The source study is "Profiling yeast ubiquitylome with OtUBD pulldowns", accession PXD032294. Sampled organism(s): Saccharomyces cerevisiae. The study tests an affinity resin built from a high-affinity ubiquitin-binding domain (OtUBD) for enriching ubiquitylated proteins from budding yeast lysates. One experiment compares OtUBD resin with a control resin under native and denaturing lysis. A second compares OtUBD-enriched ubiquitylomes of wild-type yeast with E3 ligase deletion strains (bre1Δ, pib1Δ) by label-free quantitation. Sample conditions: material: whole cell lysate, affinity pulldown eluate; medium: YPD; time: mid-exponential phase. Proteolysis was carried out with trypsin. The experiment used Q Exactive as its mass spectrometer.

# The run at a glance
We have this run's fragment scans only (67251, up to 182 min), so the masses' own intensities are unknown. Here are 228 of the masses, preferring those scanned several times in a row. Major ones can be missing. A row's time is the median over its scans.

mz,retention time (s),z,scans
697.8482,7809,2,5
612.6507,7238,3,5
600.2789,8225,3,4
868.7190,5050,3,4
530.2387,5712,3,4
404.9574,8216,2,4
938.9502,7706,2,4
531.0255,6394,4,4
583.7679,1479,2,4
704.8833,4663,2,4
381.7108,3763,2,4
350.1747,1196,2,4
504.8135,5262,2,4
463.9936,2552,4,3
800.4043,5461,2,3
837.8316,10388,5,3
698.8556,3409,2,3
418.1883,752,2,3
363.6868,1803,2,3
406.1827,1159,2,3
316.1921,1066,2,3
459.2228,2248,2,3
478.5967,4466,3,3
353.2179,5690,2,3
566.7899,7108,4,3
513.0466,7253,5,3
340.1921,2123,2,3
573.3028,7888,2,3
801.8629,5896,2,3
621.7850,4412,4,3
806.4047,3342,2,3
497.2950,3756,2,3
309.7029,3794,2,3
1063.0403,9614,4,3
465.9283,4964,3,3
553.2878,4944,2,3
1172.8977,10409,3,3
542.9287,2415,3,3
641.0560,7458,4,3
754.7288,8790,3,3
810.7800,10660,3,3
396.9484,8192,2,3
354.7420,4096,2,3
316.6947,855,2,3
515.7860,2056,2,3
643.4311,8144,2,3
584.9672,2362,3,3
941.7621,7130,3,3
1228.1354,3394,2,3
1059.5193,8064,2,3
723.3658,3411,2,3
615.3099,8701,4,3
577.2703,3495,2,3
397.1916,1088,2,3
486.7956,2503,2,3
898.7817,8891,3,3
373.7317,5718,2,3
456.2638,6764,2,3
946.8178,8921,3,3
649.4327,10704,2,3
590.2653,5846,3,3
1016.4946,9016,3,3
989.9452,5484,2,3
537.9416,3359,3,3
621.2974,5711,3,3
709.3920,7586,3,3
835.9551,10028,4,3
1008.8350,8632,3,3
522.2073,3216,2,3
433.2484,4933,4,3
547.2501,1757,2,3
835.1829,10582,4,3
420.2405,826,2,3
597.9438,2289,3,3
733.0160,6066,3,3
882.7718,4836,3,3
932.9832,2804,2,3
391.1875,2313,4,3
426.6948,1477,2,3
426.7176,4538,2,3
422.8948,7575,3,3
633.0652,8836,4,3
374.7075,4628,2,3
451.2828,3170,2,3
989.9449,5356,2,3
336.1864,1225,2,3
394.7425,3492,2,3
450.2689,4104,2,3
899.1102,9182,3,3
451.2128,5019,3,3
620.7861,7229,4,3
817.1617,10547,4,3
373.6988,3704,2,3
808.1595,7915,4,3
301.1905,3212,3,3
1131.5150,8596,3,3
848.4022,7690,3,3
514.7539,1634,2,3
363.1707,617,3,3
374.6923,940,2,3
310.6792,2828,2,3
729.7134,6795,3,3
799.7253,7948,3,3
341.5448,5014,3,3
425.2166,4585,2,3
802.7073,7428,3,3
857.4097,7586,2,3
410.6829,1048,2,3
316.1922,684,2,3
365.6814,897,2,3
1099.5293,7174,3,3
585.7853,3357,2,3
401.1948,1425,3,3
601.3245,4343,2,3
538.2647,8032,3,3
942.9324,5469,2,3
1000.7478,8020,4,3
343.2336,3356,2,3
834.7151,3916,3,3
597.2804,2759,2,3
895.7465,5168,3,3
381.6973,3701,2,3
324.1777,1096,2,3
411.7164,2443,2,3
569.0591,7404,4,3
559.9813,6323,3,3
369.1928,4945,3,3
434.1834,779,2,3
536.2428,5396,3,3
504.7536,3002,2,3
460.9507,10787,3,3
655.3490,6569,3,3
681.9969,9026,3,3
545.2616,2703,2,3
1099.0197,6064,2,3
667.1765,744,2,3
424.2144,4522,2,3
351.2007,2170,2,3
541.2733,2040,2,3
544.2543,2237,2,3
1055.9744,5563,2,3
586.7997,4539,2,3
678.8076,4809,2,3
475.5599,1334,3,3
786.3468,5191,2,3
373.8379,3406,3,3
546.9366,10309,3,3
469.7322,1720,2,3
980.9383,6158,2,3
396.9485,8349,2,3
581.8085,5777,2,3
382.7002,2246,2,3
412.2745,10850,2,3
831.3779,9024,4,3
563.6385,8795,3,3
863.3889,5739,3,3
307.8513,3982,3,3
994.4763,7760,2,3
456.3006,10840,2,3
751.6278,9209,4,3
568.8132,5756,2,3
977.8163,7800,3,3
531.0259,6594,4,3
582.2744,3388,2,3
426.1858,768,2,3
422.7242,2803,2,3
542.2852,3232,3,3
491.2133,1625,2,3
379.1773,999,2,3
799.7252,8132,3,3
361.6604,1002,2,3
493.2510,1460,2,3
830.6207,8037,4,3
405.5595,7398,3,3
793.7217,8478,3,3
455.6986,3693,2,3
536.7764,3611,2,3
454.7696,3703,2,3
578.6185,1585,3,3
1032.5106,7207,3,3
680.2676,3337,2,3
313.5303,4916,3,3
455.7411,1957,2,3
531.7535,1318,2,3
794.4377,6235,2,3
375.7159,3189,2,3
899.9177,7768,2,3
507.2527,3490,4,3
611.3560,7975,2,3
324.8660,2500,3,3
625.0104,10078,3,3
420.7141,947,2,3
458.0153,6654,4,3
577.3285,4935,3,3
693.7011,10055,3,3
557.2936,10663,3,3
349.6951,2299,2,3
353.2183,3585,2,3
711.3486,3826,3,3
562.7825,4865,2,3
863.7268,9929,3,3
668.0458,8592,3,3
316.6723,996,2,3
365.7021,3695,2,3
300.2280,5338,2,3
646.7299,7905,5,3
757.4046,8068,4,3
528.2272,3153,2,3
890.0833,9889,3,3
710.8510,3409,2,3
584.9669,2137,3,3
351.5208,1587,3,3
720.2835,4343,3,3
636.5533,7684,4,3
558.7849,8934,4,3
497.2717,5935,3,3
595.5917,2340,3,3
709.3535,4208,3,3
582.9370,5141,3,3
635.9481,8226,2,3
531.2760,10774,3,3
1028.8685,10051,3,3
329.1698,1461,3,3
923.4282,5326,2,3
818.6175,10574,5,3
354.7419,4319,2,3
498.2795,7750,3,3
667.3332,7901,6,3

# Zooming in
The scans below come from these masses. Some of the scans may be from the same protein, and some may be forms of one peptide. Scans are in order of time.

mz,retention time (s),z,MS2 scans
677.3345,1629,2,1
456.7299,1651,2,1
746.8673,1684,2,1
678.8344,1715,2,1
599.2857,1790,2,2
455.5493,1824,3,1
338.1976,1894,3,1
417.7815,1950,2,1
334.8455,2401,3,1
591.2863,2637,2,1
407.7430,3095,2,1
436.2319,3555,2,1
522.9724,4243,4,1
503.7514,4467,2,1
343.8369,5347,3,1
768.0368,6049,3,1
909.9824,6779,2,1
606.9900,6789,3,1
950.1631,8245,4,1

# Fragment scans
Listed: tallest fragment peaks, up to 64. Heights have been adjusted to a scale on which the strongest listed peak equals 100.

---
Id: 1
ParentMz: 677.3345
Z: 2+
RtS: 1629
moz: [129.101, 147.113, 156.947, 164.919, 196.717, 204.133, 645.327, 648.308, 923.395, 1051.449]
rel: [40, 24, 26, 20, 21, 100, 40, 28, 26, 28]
Shortlist:
1. RYQEAM[+15.9949]QQVGK - high
Protein: GPN-loop GTPase 1 (NPA3, P47122)
Annotated peaks:
mz,ion
147.113,y1
204.133,y2
648.308,b5
923.395,b7
1051.449,b8
129.101,y1-H2O
645.327,prec-CH4SO^2+

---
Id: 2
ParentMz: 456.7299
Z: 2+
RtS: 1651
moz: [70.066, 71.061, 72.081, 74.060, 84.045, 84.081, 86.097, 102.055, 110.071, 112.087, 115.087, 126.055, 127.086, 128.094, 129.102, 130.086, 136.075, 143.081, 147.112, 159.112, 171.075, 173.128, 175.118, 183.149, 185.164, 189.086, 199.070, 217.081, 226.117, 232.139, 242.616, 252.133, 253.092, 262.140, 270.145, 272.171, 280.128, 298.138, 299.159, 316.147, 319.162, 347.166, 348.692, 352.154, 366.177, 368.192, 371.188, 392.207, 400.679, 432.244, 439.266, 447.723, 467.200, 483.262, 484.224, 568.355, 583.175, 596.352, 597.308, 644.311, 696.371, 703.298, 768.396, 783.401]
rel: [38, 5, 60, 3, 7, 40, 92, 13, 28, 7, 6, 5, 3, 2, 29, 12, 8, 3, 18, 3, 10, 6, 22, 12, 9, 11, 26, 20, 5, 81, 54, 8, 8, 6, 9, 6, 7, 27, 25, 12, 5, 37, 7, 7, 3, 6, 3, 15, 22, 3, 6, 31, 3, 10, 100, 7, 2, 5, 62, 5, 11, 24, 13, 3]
Shortlist:
1. ESVIHDGR - high
Protein: Vacuolar transporter chaperone 3 complex subunit 3 (VTC3, Q02725)
Annotated peaks:
mz,ion
175.118,y1
232.139,y2
347.166,y3
484.224,y4
242.616,y4^2+
597.308,y5
299.159,y5^2+
696.371,y6
348.692,y6^2+
783.401,y7
392.207,y7^2+
217.081,b2
316.147,b3
467.200,y4-NH3
199.070,b2-H2O
298.138,b3-H2O
102.055,a1
189.086,a2
447.723,prec-H2O^2+
253.092,int HD
366.177,int IHD
72.081,imm. V
84.045,imm. E-H2O
86.097,imm. L/I
110.071,imm. H
112.087,imm. R-NH3

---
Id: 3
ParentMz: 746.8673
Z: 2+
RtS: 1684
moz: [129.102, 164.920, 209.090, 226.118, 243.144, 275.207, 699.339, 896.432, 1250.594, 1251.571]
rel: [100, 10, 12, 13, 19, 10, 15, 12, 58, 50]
Shortlist:
1. KNPQEAYEEEKK - fairly high
Protein: Vacuolar transporter chaperone 3 complex subunit 3 (VTC3, Q02725)
Annotated peaks:
mz,ion
275.207,y2
896.432,y7
1250.594,y10
243.144,b2
129.102,y1-H2O
226.118,b2-NH3

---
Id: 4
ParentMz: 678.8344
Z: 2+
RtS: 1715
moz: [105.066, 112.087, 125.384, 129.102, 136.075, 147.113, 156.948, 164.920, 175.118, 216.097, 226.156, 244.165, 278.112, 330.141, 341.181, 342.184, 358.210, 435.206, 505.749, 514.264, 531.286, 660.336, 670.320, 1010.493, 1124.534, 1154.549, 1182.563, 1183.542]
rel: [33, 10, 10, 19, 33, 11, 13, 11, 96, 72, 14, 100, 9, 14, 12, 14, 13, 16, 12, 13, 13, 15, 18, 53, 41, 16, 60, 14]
Shortlist:
1. SQNPNRENLER - high
Protein: Cystathionine gamma-lyase (CYS3, P31373)
Annotated peaks:
mz,ion
175.118,y1
531.286,y4
660.336,y5
514.264,y8^2+
216.097,b2
330.141,b3
1182.563,b10
1010.493,y8-NH3
505.749,y8-NH3^2+
1124.534,y9-NH3
1154.549,a10
670.320,prec-NH3^2+
112.087,imm. R-NH3

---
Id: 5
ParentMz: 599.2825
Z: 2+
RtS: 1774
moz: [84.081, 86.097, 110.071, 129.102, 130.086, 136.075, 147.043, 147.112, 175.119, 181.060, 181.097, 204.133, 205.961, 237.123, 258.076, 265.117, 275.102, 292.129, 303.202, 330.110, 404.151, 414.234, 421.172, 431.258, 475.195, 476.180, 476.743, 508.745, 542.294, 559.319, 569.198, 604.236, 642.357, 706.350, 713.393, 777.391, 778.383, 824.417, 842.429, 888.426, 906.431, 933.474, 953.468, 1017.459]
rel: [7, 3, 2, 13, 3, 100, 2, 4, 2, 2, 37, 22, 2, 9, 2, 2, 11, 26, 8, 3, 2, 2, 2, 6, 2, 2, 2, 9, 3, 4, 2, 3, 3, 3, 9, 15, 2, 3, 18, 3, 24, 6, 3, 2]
Shortlist:
1. YQEAM[+15.9949]QQVGK - high
Protein: GPN-loop GTPase 1 (NPA3, P47122)
Annotated peaks:
mz,ion
147.112,y1
204.133,y2
303.202,y3
431.258,y4
559.319,y5
706.350,y6
777.391,y7
906.431,y8
292.129,b2
421.172,b3
129.102,y1-H2O
130.086,y1-NH3
414.234,y4-NH3
542.294,y5-NH3
642.357,y6-CH4SO
713.393,y7-CH4SO
842.429,y8-CH4SO
888.426,y8-H2O
1017.459,y9-NH3
508.745,y9-H2O^2+
275.102,b2-NH3
475.195,int AM[+15.9949]QQ
476.180,int QEAM[+15.9949]
84.081,imm. K-NH3
136.075,imm. Y

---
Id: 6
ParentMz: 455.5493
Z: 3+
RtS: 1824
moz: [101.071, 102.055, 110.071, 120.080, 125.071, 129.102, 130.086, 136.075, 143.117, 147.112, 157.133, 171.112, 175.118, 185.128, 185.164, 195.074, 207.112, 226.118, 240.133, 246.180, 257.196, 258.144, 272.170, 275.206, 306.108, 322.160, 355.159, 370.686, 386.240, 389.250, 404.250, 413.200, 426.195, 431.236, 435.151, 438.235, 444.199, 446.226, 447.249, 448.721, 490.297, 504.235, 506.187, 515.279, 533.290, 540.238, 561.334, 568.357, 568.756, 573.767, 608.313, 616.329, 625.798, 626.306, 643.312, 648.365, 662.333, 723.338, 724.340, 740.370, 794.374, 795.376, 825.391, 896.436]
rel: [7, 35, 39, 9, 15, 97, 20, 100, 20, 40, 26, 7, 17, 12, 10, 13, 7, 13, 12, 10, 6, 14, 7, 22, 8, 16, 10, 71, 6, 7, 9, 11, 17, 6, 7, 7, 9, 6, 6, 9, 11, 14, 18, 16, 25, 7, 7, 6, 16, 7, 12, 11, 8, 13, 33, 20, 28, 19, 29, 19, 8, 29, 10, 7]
Shortlist:
1. NPQEAYEEEKK - high
Protein: Vacuolar transporter chaperone 3 complex subunit 3 (VTC3, Q02725)
Annotated peaks:
mz,ion
147.112,y1
275.206,y2
404.250,y3
533.290,y4
662.333,y5
825.391,y6
413.200,y6^2+
896.436,y7
448.721,y7^2+
625.798,y10^2+
540.238,b5
129.102,y1-H2O
130.086,y1-NH3
257.196,y2-H2O
386.240,y3-H2O
515.279,y4-H2O
258.144,y4-H2O^2+
504.235,y8-H2O^2+
568.756,y9-NH3^2+
195.074,b2-NH3
355.159,int PQE
426.195,int PQEA
101.071,imm. Q
102.055,imm. E
136.075,imm. Y

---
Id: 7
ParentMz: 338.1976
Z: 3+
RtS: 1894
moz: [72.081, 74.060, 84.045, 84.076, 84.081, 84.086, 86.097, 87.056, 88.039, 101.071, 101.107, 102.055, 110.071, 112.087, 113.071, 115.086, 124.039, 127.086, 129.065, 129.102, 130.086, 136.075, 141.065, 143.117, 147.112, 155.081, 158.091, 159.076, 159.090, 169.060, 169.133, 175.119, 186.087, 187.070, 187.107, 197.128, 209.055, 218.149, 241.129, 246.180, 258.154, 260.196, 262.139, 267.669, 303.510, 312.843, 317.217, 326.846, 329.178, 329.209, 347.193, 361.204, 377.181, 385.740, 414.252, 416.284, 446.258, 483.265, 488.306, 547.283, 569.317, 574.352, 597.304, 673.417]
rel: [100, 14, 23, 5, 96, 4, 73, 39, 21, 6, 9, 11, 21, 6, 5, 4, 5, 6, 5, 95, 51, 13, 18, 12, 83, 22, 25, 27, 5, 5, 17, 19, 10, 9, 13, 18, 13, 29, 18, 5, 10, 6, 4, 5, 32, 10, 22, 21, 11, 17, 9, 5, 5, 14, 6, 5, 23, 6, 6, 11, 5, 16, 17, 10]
Shortlist:
1. NAGPVKVEAK - high
Protein: Vacuolar transporter chaperone 3 complex subunit 3 (VTC3, Q02725)
Annotated peaks:
mz,ion
147.112,y1
74.060,y1^2+
218.149,y2
347.193,y3
446.258,y4
574.352,y5
673.417,y6
385.740,y7^2+
414.252,y8^2+
186.087,b2
129.102,y1-H2O
130.086,y1-NH3
329.178,y3-H2O
169.060,b2-NH3
87.056,a1
158.091,a2
72.081,imm. V
84.045,imm. E-H2O
84.081,imm. K-NH3
101.107,imm. K
102.055,imm. E
Probably co-isolated: TRPQNVGIK, 3+, precursor 338.20. Ions: b2 258.154, y2 260.196, y3 317.217, y4 416.284, b4 483.265, b5 597.304

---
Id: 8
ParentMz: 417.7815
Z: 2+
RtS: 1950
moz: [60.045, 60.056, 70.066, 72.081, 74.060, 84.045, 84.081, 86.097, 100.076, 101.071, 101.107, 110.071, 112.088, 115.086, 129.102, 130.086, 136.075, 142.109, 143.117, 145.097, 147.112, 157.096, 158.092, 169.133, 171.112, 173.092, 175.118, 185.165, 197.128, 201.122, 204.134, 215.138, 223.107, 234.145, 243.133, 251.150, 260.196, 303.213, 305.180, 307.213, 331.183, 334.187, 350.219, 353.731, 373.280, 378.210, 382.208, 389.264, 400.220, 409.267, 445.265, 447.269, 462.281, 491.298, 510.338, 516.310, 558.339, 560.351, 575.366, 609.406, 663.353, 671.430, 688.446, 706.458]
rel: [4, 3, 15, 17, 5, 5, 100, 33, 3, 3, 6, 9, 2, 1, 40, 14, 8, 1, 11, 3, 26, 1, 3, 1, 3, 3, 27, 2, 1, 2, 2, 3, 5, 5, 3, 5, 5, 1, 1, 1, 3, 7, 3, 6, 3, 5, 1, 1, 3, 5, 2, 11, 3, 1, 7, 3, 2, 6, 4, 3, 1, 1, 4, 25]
Shortlist:
1. KPVHLLK - high
Protein: Vacuolar transporter chaperone 3 complex subunit 3 (VTC3, Q02725)
Annotated peaks:
mz,ion
147.112,y1
260.196,y2
373.280,y3
510.338,y4
609.406,y5
706.458,y6
353.731,y6^2+
462.281,b4
575.366,b5
688.446,b6
129.102,y1-H2O
130.086,y1-NH3
307.213,b3-H2O
558.339,b5-NH3
101.107,a1
409.267,prec-NH3^2+
334.187,int PVH
350.219,int VHL
447.269,int PVHL
560.351,int PVHLL
70.066,imm. P
72.081,imm. V
84.081,imm. K-NH3
86.097,imm. L/I
110.071,imm. H

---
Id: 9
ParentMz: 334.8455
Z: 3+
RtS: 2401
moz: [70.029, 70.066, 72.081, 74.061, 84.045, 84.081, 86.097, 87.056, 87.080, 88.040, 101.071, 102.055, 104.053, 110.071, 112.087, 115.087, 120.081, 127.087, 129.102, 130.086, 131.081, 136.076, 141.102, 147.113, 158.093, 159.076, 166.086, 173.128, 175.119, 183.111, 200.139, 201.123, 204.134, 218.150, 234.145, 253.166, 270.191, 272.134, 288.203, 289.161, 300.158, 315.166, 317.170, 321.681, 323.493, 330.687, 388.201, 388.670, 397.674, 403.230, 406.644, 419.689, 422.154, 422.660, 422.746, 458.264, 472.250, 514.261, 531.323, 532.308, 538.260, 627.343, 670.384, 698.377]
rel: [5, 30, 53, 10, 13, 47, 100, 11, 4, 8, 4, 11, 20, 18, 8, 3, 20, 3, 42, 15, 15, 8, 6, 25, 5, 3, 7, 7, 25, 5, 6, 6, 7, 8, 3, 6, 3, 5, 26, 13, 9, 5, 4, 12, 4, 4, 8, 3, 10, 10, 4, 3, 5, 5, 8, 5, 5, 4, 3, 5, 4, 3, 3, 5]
Shortlist:
1. NLDEKDLR - high
Protein: Poly(A) polymerase (PAP1, P29468)
Annotated peaks:
mz,ion
175.119,y1
288.203,y2
403.230,y3
531.323,y4
330.687,y5^2+
388.201,y6^2+
158.093,y1-NH3
270.191,y2-H2O
321.681,y5-H2O^2+
87.056,a1
200.139,a2
315.166,a3
84.045,imm. E-H2O
84.081,imm. K-NH3
86.097,imm. L/I
88.040,imm. D
102.055,imm. E
112.087,imm. R-NH3

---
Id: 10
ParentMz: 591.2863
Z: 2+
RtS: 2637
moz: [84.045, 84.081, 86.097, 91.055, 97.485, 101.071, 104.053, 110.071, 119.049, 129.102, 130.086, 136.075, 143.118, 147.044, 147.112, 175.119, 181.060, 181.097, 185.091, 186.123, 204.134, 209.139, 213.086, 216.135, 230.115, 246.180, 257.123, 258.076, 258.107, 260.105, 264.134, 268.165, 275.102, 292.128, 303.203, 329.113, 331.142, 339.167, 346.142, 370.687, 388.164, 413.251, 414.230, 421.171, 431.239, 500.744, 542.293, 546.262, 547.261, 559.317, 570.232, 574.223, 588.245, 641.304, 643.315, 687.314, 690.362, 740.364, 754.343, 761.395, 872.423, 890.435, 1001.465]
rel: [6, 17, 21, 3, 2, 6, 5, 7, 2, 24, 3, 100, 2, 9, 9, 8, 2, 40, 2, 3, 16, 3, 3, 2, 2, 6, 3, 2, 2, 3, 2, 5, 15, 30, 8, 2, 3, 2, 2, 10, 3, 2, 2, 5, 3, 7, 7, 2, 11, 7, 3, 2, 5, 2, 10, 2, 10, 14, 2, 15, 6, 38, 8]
Compared with scan 5, the neutral mass is about 15.99 Da lighter. Shared peaks include that scan's b2, b3, y1, y2, y3 and y5. Moved by the same mass: scan 5's y6 to 690.362, y7 to 761.395, y8 to 890.435.
Shortlist:
1. YQEAMQQVGK - high
Protein: GPN-loop GTPase 1 (NPA3, P47122)
Annotated peaks:
mz,ion
147.112,y1
204.134,y2
303.203,y3
559.317,y5
690.362,y6
761.395,y7
890.435,y8
292.128,b2
421.171,b3
129.102,y1-H2O
130.086,y1-NH3
186.123,y2-H2O
413.251,y4-H2O
414.230,y4-NH3
542.293,y5-NH3
872.423,y8-H2O
1001.465,y9-NH3
500.744,y9-H2O^2+
275.102,b2-NH3
264.134,a2
230.115,int QE-CO
257.123,int QQ
258.107,int QE
260.105,int MQ
331.142,int AMQ
388.164,int MQQ
84.045,imm. E-H2O
84.081,imm. K-NH3
101.071,imm. Q
104.053,imm. M
136.075,imm. Y

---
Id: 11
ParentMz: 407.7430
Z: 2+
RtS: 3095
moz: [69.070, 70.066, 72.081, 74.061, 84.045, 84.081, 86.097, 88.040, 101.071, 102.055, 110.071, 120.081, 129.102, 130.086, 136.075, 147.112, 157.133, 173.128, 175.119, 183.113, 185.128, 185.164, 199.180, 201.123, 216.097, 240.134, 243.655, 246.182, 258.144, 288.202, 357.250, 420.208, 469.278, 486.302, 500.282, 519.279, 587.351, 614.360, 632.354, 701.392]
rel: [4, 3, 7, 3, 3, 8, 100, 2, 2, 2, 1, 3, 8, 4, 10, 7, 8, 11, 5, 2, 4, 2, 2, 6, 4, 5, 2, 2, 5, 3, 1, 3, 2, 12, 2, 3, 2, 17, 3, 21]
Shortlist:
1. ISGAPTLR - high
Protein: Vacuolar transporter chaperone 3 complex subunit 3 (VTC3, Q02725)
Annotated peaks:
mz,ion
175.119,y1
288.202,y2
486.302,y4
243.655,y4^2+
614.360,y6
701.392,y7
201.123,b2
258.144,b3
469.278,y4-NH3
183.113,b2-H2O
240.134,b3-H2O
173.128,a2
216.097,int SGA
70.066,imm. P
74.061,imm. T
86.097,imm. L/I

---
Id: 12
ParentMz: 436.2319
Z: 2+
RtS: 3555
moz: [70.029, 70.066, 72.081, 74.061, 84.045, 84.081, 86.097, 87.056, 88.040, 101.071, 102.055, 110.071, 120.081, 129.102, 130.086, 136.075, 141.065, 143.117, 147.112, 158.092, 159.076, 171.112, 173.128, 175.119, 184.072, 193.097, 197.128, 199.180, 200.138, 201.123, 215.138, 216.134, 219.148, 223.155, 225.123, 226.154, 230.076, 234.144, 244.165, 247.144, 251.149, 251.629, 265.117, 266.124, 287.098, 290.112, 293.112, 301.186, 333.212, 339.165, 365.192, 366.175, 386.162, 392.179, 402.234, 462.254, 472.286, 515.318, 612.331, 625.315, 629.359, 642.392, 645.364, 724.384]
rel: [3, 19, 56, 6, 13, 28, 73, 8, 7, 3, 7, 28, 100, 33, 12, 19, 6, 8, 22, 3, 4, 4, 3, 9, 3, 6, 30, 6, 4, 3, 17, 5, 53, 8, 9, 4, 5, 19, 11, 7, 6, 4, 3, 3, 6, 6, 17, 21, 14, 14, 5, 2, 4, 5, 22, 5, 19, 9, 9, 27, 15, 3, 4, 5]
Shortlist:
1. FVYEVSK - high
Protein: Poly(A) polymerase (PAP1, P29468)
Annotated peaks:
mz,ion
147.112,y1
234.144,y2
333.212,y3
462.254,y4
625.315,y5
724.384,y6
247.144,b2
129.102,y1-H2O
130.086,y1-NH3
216.134,y2-H2O
219.148,a2
392.179,int VYE
72.081,imm. V
84.045,imm. E-H2O
84.081,imm. K-NH3
102.055,imm. E
120.081,imm. F
136.075,imm. Y
Probably co-isolated: ELNLTGPK, 2+, precursor 436.25. Ions: y2 244.165, y3 301.186, y4 402.234, y5 515.318, y6 629.359

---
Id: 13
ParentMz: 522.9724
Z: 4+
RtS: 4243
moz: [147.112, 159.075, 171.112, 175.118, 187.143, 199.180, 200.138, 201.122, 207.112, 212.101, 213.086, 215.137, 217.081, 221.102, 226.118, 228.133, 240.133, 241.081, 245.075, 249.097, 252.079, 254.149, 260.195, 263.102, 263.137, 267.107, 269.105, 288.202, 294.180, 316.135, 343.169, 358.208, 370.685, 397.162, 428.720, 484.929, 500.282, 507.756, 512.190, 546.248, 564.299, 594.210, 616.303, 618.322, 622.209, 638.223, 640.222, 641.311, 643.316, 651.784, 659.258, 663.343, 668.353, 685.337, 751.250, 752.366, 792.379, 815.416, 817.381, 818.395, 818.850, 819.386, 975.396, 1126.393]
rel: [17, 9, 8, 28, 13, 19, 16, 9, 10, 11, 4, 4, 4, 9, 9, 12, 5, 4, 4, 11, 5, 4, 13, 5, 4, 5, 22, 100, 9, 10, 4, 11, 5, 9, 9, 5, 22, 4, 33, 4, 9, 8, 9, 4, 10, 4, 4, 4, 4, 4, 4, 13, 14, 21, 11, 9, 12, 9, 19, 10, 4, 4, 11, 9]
Shortlist:
1. MHQDFQEDEHEYPDIR - high
Protein: Protein-S-isoprenylcysteine O-methyltransferase (STE14, P32584)
Annotated peaks:
mz,ion
175.118,y1
288.202,y2
500.282,y4
663.343,y5
792.379,y6
651.784,y10^2+
269.105,b2
397.162,b3
512.190,b4
659.258,b5

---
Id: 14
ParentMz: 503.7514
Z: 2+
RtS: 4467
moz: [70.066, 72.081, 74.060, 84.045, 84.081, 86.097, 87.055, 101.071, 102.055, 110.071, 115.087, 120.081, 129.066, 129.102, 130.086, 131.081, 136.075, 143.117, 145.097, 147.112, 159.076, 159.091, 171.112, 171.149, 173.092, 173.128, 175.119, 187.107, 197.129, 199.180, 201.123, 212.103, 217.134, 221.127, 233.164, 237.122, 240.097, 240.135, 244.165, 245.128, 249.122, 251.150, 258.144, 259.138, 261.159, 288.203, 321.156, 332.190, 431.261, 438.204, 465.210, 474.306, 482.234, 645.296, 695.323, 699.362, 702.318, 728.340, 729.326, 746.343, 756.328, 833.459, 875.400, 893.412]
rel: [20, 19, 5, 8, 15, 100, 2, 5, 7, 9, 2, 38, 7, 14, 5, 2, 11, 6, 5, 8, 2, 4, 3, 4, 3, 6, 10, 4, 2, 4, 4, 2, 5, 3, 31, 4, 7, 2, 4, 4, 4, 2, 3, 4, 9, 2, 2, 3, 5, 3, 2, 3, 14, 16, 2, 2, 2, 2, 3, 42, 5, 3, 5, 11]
Shortlist:
1. IFTYGSYR - high
Protein: Poly(A) polymerase (PAP1, P29468)
Annotated peaks:
mz,ion
175.119,y1
482.234,y4
645.296,y5
746.343,y6
893.412,y7
261.159,b2
321.156,y2-NH3
465.210,y4-NH3
728.340,y6-H2O
875.400,y7-H2O
438.204,y7-H2O^2+
233.164,a2
221.127,int FT-CO
249.122,int FT
74.060,imm. T
86.097,imm. L/I
120.081,imm. F
136.075,imm. Y

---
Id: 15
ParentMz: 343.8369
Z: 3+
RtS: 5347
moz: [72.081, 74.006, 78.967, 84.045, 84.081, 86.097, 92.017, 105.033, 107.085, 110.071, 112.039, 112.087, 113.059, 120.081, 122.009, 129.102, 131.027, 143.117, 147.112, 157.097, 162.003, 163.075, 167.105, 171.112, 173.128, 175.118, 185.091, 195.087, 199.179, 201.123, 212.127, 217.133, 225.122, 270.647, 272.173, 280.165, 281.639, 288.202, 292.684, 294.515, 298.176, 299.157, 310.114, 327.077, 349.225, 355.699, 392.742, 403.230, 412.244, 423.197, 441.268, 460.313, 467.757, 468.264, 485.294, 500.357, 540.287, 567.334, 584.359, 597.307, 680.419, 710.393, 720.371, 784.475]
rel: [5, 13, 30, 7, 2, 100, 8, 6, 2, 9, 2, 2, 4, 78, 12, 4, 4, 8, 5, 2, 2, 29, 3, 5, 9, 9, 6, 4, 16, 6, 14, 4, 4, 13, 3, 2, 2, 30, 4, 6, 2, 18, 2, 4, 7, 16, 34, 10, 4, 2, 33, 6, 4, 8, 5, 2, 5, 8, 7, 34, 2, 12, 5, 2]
Shortlist:
1. C[+45.9877]GLLGHDLR - high
Protein: Probable dolichyl-phosphate-mannose--protein mannosyltransferase 7 (PMT7, Q06644)
Annotated peaks:
mz,ion
175.118,y1
288.202,y2
403.230,y3
540.287,y4
270.647,y4^2+
597.307,y5
299.157,y5^2+
710.393,y6
355.699,y6^2+
412.244,y7^2+
122.009,a1
310.114,int GHD
423.197,int LGHD
86.097,imm. L/I
110.071,imm. H
112.087,imm. R-NH3

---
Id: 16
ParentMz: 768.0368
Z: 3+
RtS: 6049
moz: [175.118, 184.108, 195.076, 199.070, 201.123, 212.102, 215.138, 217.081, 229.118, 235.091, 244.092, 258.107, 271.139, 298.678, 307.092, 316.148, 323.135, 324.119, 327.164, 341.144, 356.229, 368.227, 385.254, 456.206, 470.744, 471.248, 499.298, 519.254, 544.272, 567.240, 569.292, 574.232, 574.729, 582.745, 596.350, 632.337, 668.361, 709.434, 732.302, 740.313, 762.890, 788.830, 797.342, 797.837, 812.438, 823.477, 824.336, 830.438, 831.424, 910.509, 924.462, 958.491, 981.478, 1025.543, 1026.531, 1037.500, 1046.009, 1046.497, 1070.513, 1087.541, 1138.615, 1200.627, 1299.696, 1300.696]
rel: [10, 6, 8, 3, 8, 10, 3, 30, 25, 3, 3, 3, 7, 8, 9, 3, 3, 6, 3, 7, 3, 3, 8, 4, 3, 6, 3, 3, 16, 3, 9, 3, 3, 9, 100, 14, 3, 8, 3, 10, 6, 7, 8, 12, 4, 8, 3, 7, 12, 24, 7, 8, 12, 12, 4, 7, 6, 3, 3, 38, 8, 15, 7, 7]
Shortlist:
1. NPENWHRDDIDSNIPNPLR - high
Protein: Vacuolar transporter chaperone 3 complex subunit 3 (VTC3, Q02725)
Annotated peaks:
mz,ion
175.118,y1
385.254,y3
499.298,y4
596.350,y5
298.678,y5^2+
709.434,y6
823.477,y7
910.509,y8
1025.543,y9
1138.615,y10
762.890,y13^2+
831.424,y14^2+
924.462,y15^2+
981.478,y16^2+
1046.009,y17^2+
212.102,b2
341.144,b3
582.745,b9^2+
740.313,b12^2+
797.342,b13^2+
368.227,y3-NH3
1037.500,y17-NH3^2+
195.076,b2-NH3
323.135,b3-H2O
324.119,b3-NH3
574.232,b9-NH3^2+
788.830,b13-NH3^2+
184.108,a2
201.123,int DI-CO
229.118,int DI
244.092,int EN
316.148,int IDS
574.729,b9-NH3^2+ isotope
797.837,b13^2+ isotope

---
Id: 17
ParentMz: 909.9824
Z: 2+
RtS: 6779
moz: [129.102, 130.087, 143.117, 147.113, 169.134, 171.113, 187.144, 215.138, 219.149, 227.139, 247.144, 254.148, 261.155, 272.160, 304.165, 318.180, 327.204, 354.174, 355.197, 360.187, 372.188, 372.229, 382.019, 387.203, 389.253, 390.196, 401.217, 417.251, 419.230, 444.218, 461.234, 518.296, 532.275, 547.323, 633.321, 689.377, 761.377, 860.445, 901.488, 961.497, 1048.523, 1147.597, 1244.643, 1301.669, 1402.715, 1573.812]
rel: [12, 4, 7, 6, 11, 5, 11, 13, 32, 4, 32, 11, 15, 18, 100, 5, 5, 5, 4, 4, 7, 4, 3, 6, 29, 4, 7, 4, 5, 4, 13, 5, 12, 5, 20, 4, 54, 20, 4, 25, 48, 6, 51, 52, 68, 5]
Shortlist:
1. VFGITGPVSTVGATAAENK - high
Protein: Poly(A) polymerase (PAP1, P29468)
Annotated peaks:
mz,ion
147.113,y1
261.155,y2
390.196,y3
461.234,y4
532.275,y5
633.321,y6
761.377,y8
860.445,y9
961.497,y10
1048.523,y11
1147.597,y12
1244.643,y13
1301.669,y14
1402.715,y15
247.144,b2
304.165,b3
417.251,b4
518.296,b5
129.102,y1-H2O
130.087,y1-NH3
372.188,y3-H2O
219.149,a2
389.253,a4
143.117,int GI-CO
171.113,int GI
187.144,int IT-CO
215.138,int IT
254.148,int GPV
272.160,int GIT
318.180,int FGI
355.197,int TGPV
419.230,int FGIT

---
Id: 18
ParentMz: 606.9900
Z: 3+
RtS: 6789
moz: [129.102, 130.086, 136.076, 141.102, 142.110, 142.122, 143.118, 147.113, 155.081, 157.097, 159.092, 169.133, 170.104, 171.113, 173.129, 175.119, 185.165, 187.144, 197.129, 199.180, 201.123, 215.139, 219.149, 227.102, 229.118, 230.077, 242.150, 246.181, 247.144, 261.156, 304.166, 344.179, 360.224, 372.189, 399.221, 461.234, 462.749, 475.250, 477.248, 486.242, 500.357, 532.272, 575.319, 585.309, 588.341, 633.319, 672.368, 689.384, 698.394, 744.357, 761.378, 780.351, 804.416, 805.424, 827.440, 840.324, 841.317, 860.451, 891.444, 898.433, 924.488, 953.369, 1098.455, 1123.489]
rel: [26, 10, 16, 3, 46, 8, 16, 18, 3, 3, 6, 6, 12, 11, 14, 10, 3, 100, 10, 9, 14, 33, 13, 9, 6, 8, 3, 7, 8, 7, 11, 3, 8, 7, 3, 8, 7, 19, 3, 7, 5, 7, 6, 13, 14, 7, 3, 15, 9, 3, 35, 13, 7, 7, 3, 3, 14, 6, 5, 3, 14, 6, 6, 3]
Same neutral mass as scan 17, in a different charge state and at about the same time. Shared peaks include scan 17's b3, y1, y2, y4, y5, y6, y8 and y9.
Shortlist:
1. VFGITGPVSTVGATAAENK - high
Protein: Poly(A) polymerase (PAP1, P29468)
Annotated peaks:
mz,ion
147.113,y1
261.156,y2
461.234,y4
532.272,y5
633.319,y6
761.378,y8
860.451,y9
247.144,b2
304.166,b3
575.319,b6
672.368,b7
129.102,y1-H2O
130.086,y1-NH3
372.189,y3-H2O
744.357,y8-NH3
219.149,a2

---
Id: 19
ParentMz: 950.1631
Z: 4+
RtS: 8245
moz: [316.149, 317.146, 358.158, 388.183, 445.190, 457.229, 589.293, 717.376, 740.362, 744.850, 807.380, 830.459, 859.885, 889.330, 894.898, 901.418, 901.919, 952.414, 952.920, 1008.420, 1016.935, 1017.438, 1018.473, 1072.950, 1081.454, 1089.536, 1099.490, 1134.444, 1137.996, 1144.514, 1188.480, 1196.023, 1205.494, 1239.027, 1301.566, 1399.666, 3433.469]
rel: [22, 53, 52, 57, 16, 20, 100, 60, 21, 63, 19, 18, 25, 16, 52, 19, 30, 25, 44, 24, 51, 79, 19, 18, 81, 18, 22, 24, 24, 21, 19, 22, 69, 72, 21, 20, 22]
Shortlist:
1. SSAAASDNDSIDAISDLEEDANDGLVDRDEDEGVER at M+3 - fairly high
Protein: GPN-loop GTPase 1 (NPA3, P47122)
Annotated peaks:
mz,ion
589.293,y5
744.850,y13^2+
894.898,y16^2+
952.414,y17^2+
1016.935,y18^2+
1081.454,y19^2+
1137.996,y20^2+
1239.027,y22^2+
317.146,b4
388.183,b5
1134.444,b12
1205.494,b13
1008.420,y18-NH3^2+
1072.950,y19-NH3^2+
316.149,int DSI
358.158,int DLE
445.190,int SDLE
952.920,y17^2+ isotope
1017.438,y18^2+ isotope

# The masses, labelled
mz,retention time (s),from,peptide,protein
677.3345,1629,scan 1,RYQEAM[+15.9949]QQVGK,NPA3
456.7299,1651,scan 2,ESVIHDGR,VTC3
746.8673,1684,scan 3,KNPQEAYEEEKK,VTC3
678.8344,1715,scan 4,SQNPNRENLER,CYS3
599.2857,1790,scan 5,YQEAM[+15.9949]QQVGK,NPA3
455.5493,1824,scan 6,NPQEAYEEEKK,VTC3
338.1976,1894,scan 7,NAGPVKVEAK,VTC3
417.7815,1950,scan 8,KPVHLLK,VTC3
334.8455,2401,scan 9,NLDEKDLR,PAP1
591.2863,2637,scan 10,YQEAMQQVGK,NPA3
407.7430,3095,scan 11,ISGAPTLR,VTC3
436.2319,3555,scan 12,FVYEVSK,PAP1
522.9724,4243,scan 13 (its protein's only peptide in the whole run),MHQDFQEDEHEYPDIR,STE14 (rests on one peptide)
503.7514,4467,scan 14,IFTYGSYR,PAP1
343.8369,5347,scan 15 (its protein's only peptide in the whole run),C[+45.9877]GLLGHDLR,PMT7 (rests on one peptide)
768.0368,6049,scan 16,NPENWHRDDIDSNIPNPLR,VTC3
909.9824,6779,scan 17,VFGITGPVSTVGATAAENK,PAP1
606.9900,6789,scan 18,VFGITGPVSTVGATAAENK,PAP1
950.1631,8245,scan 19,SSAAASDNDSIDAISDLEEDANDGLVDRDEDEGVER at M+3,NPA3

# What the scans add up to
- Scans 1, 5, 10 and 19: 3 peptides of GPN-loop GTPase 1 (NPA3, P47122). These scans cover residues 299-334 and 359-369 of its 385 residues.
- Scans 2, 3, 6, 7, 8, 11 and 16: 7 peptides of Vacuolar transporter chaperone 3 complex subunit 3 (VTC3, Q02725). These scans cover residues 31-38, 316-323, 459-477, 559-570 and 682-698 of its 835 residues.
- Scans 9, 12, 14, 17 and 18: 4 peptides of Poly(A) polymerase (PAP1, P29468). These scans cover residues 6-24, 62-68, 84-91 and 179-186 of its 568 residues.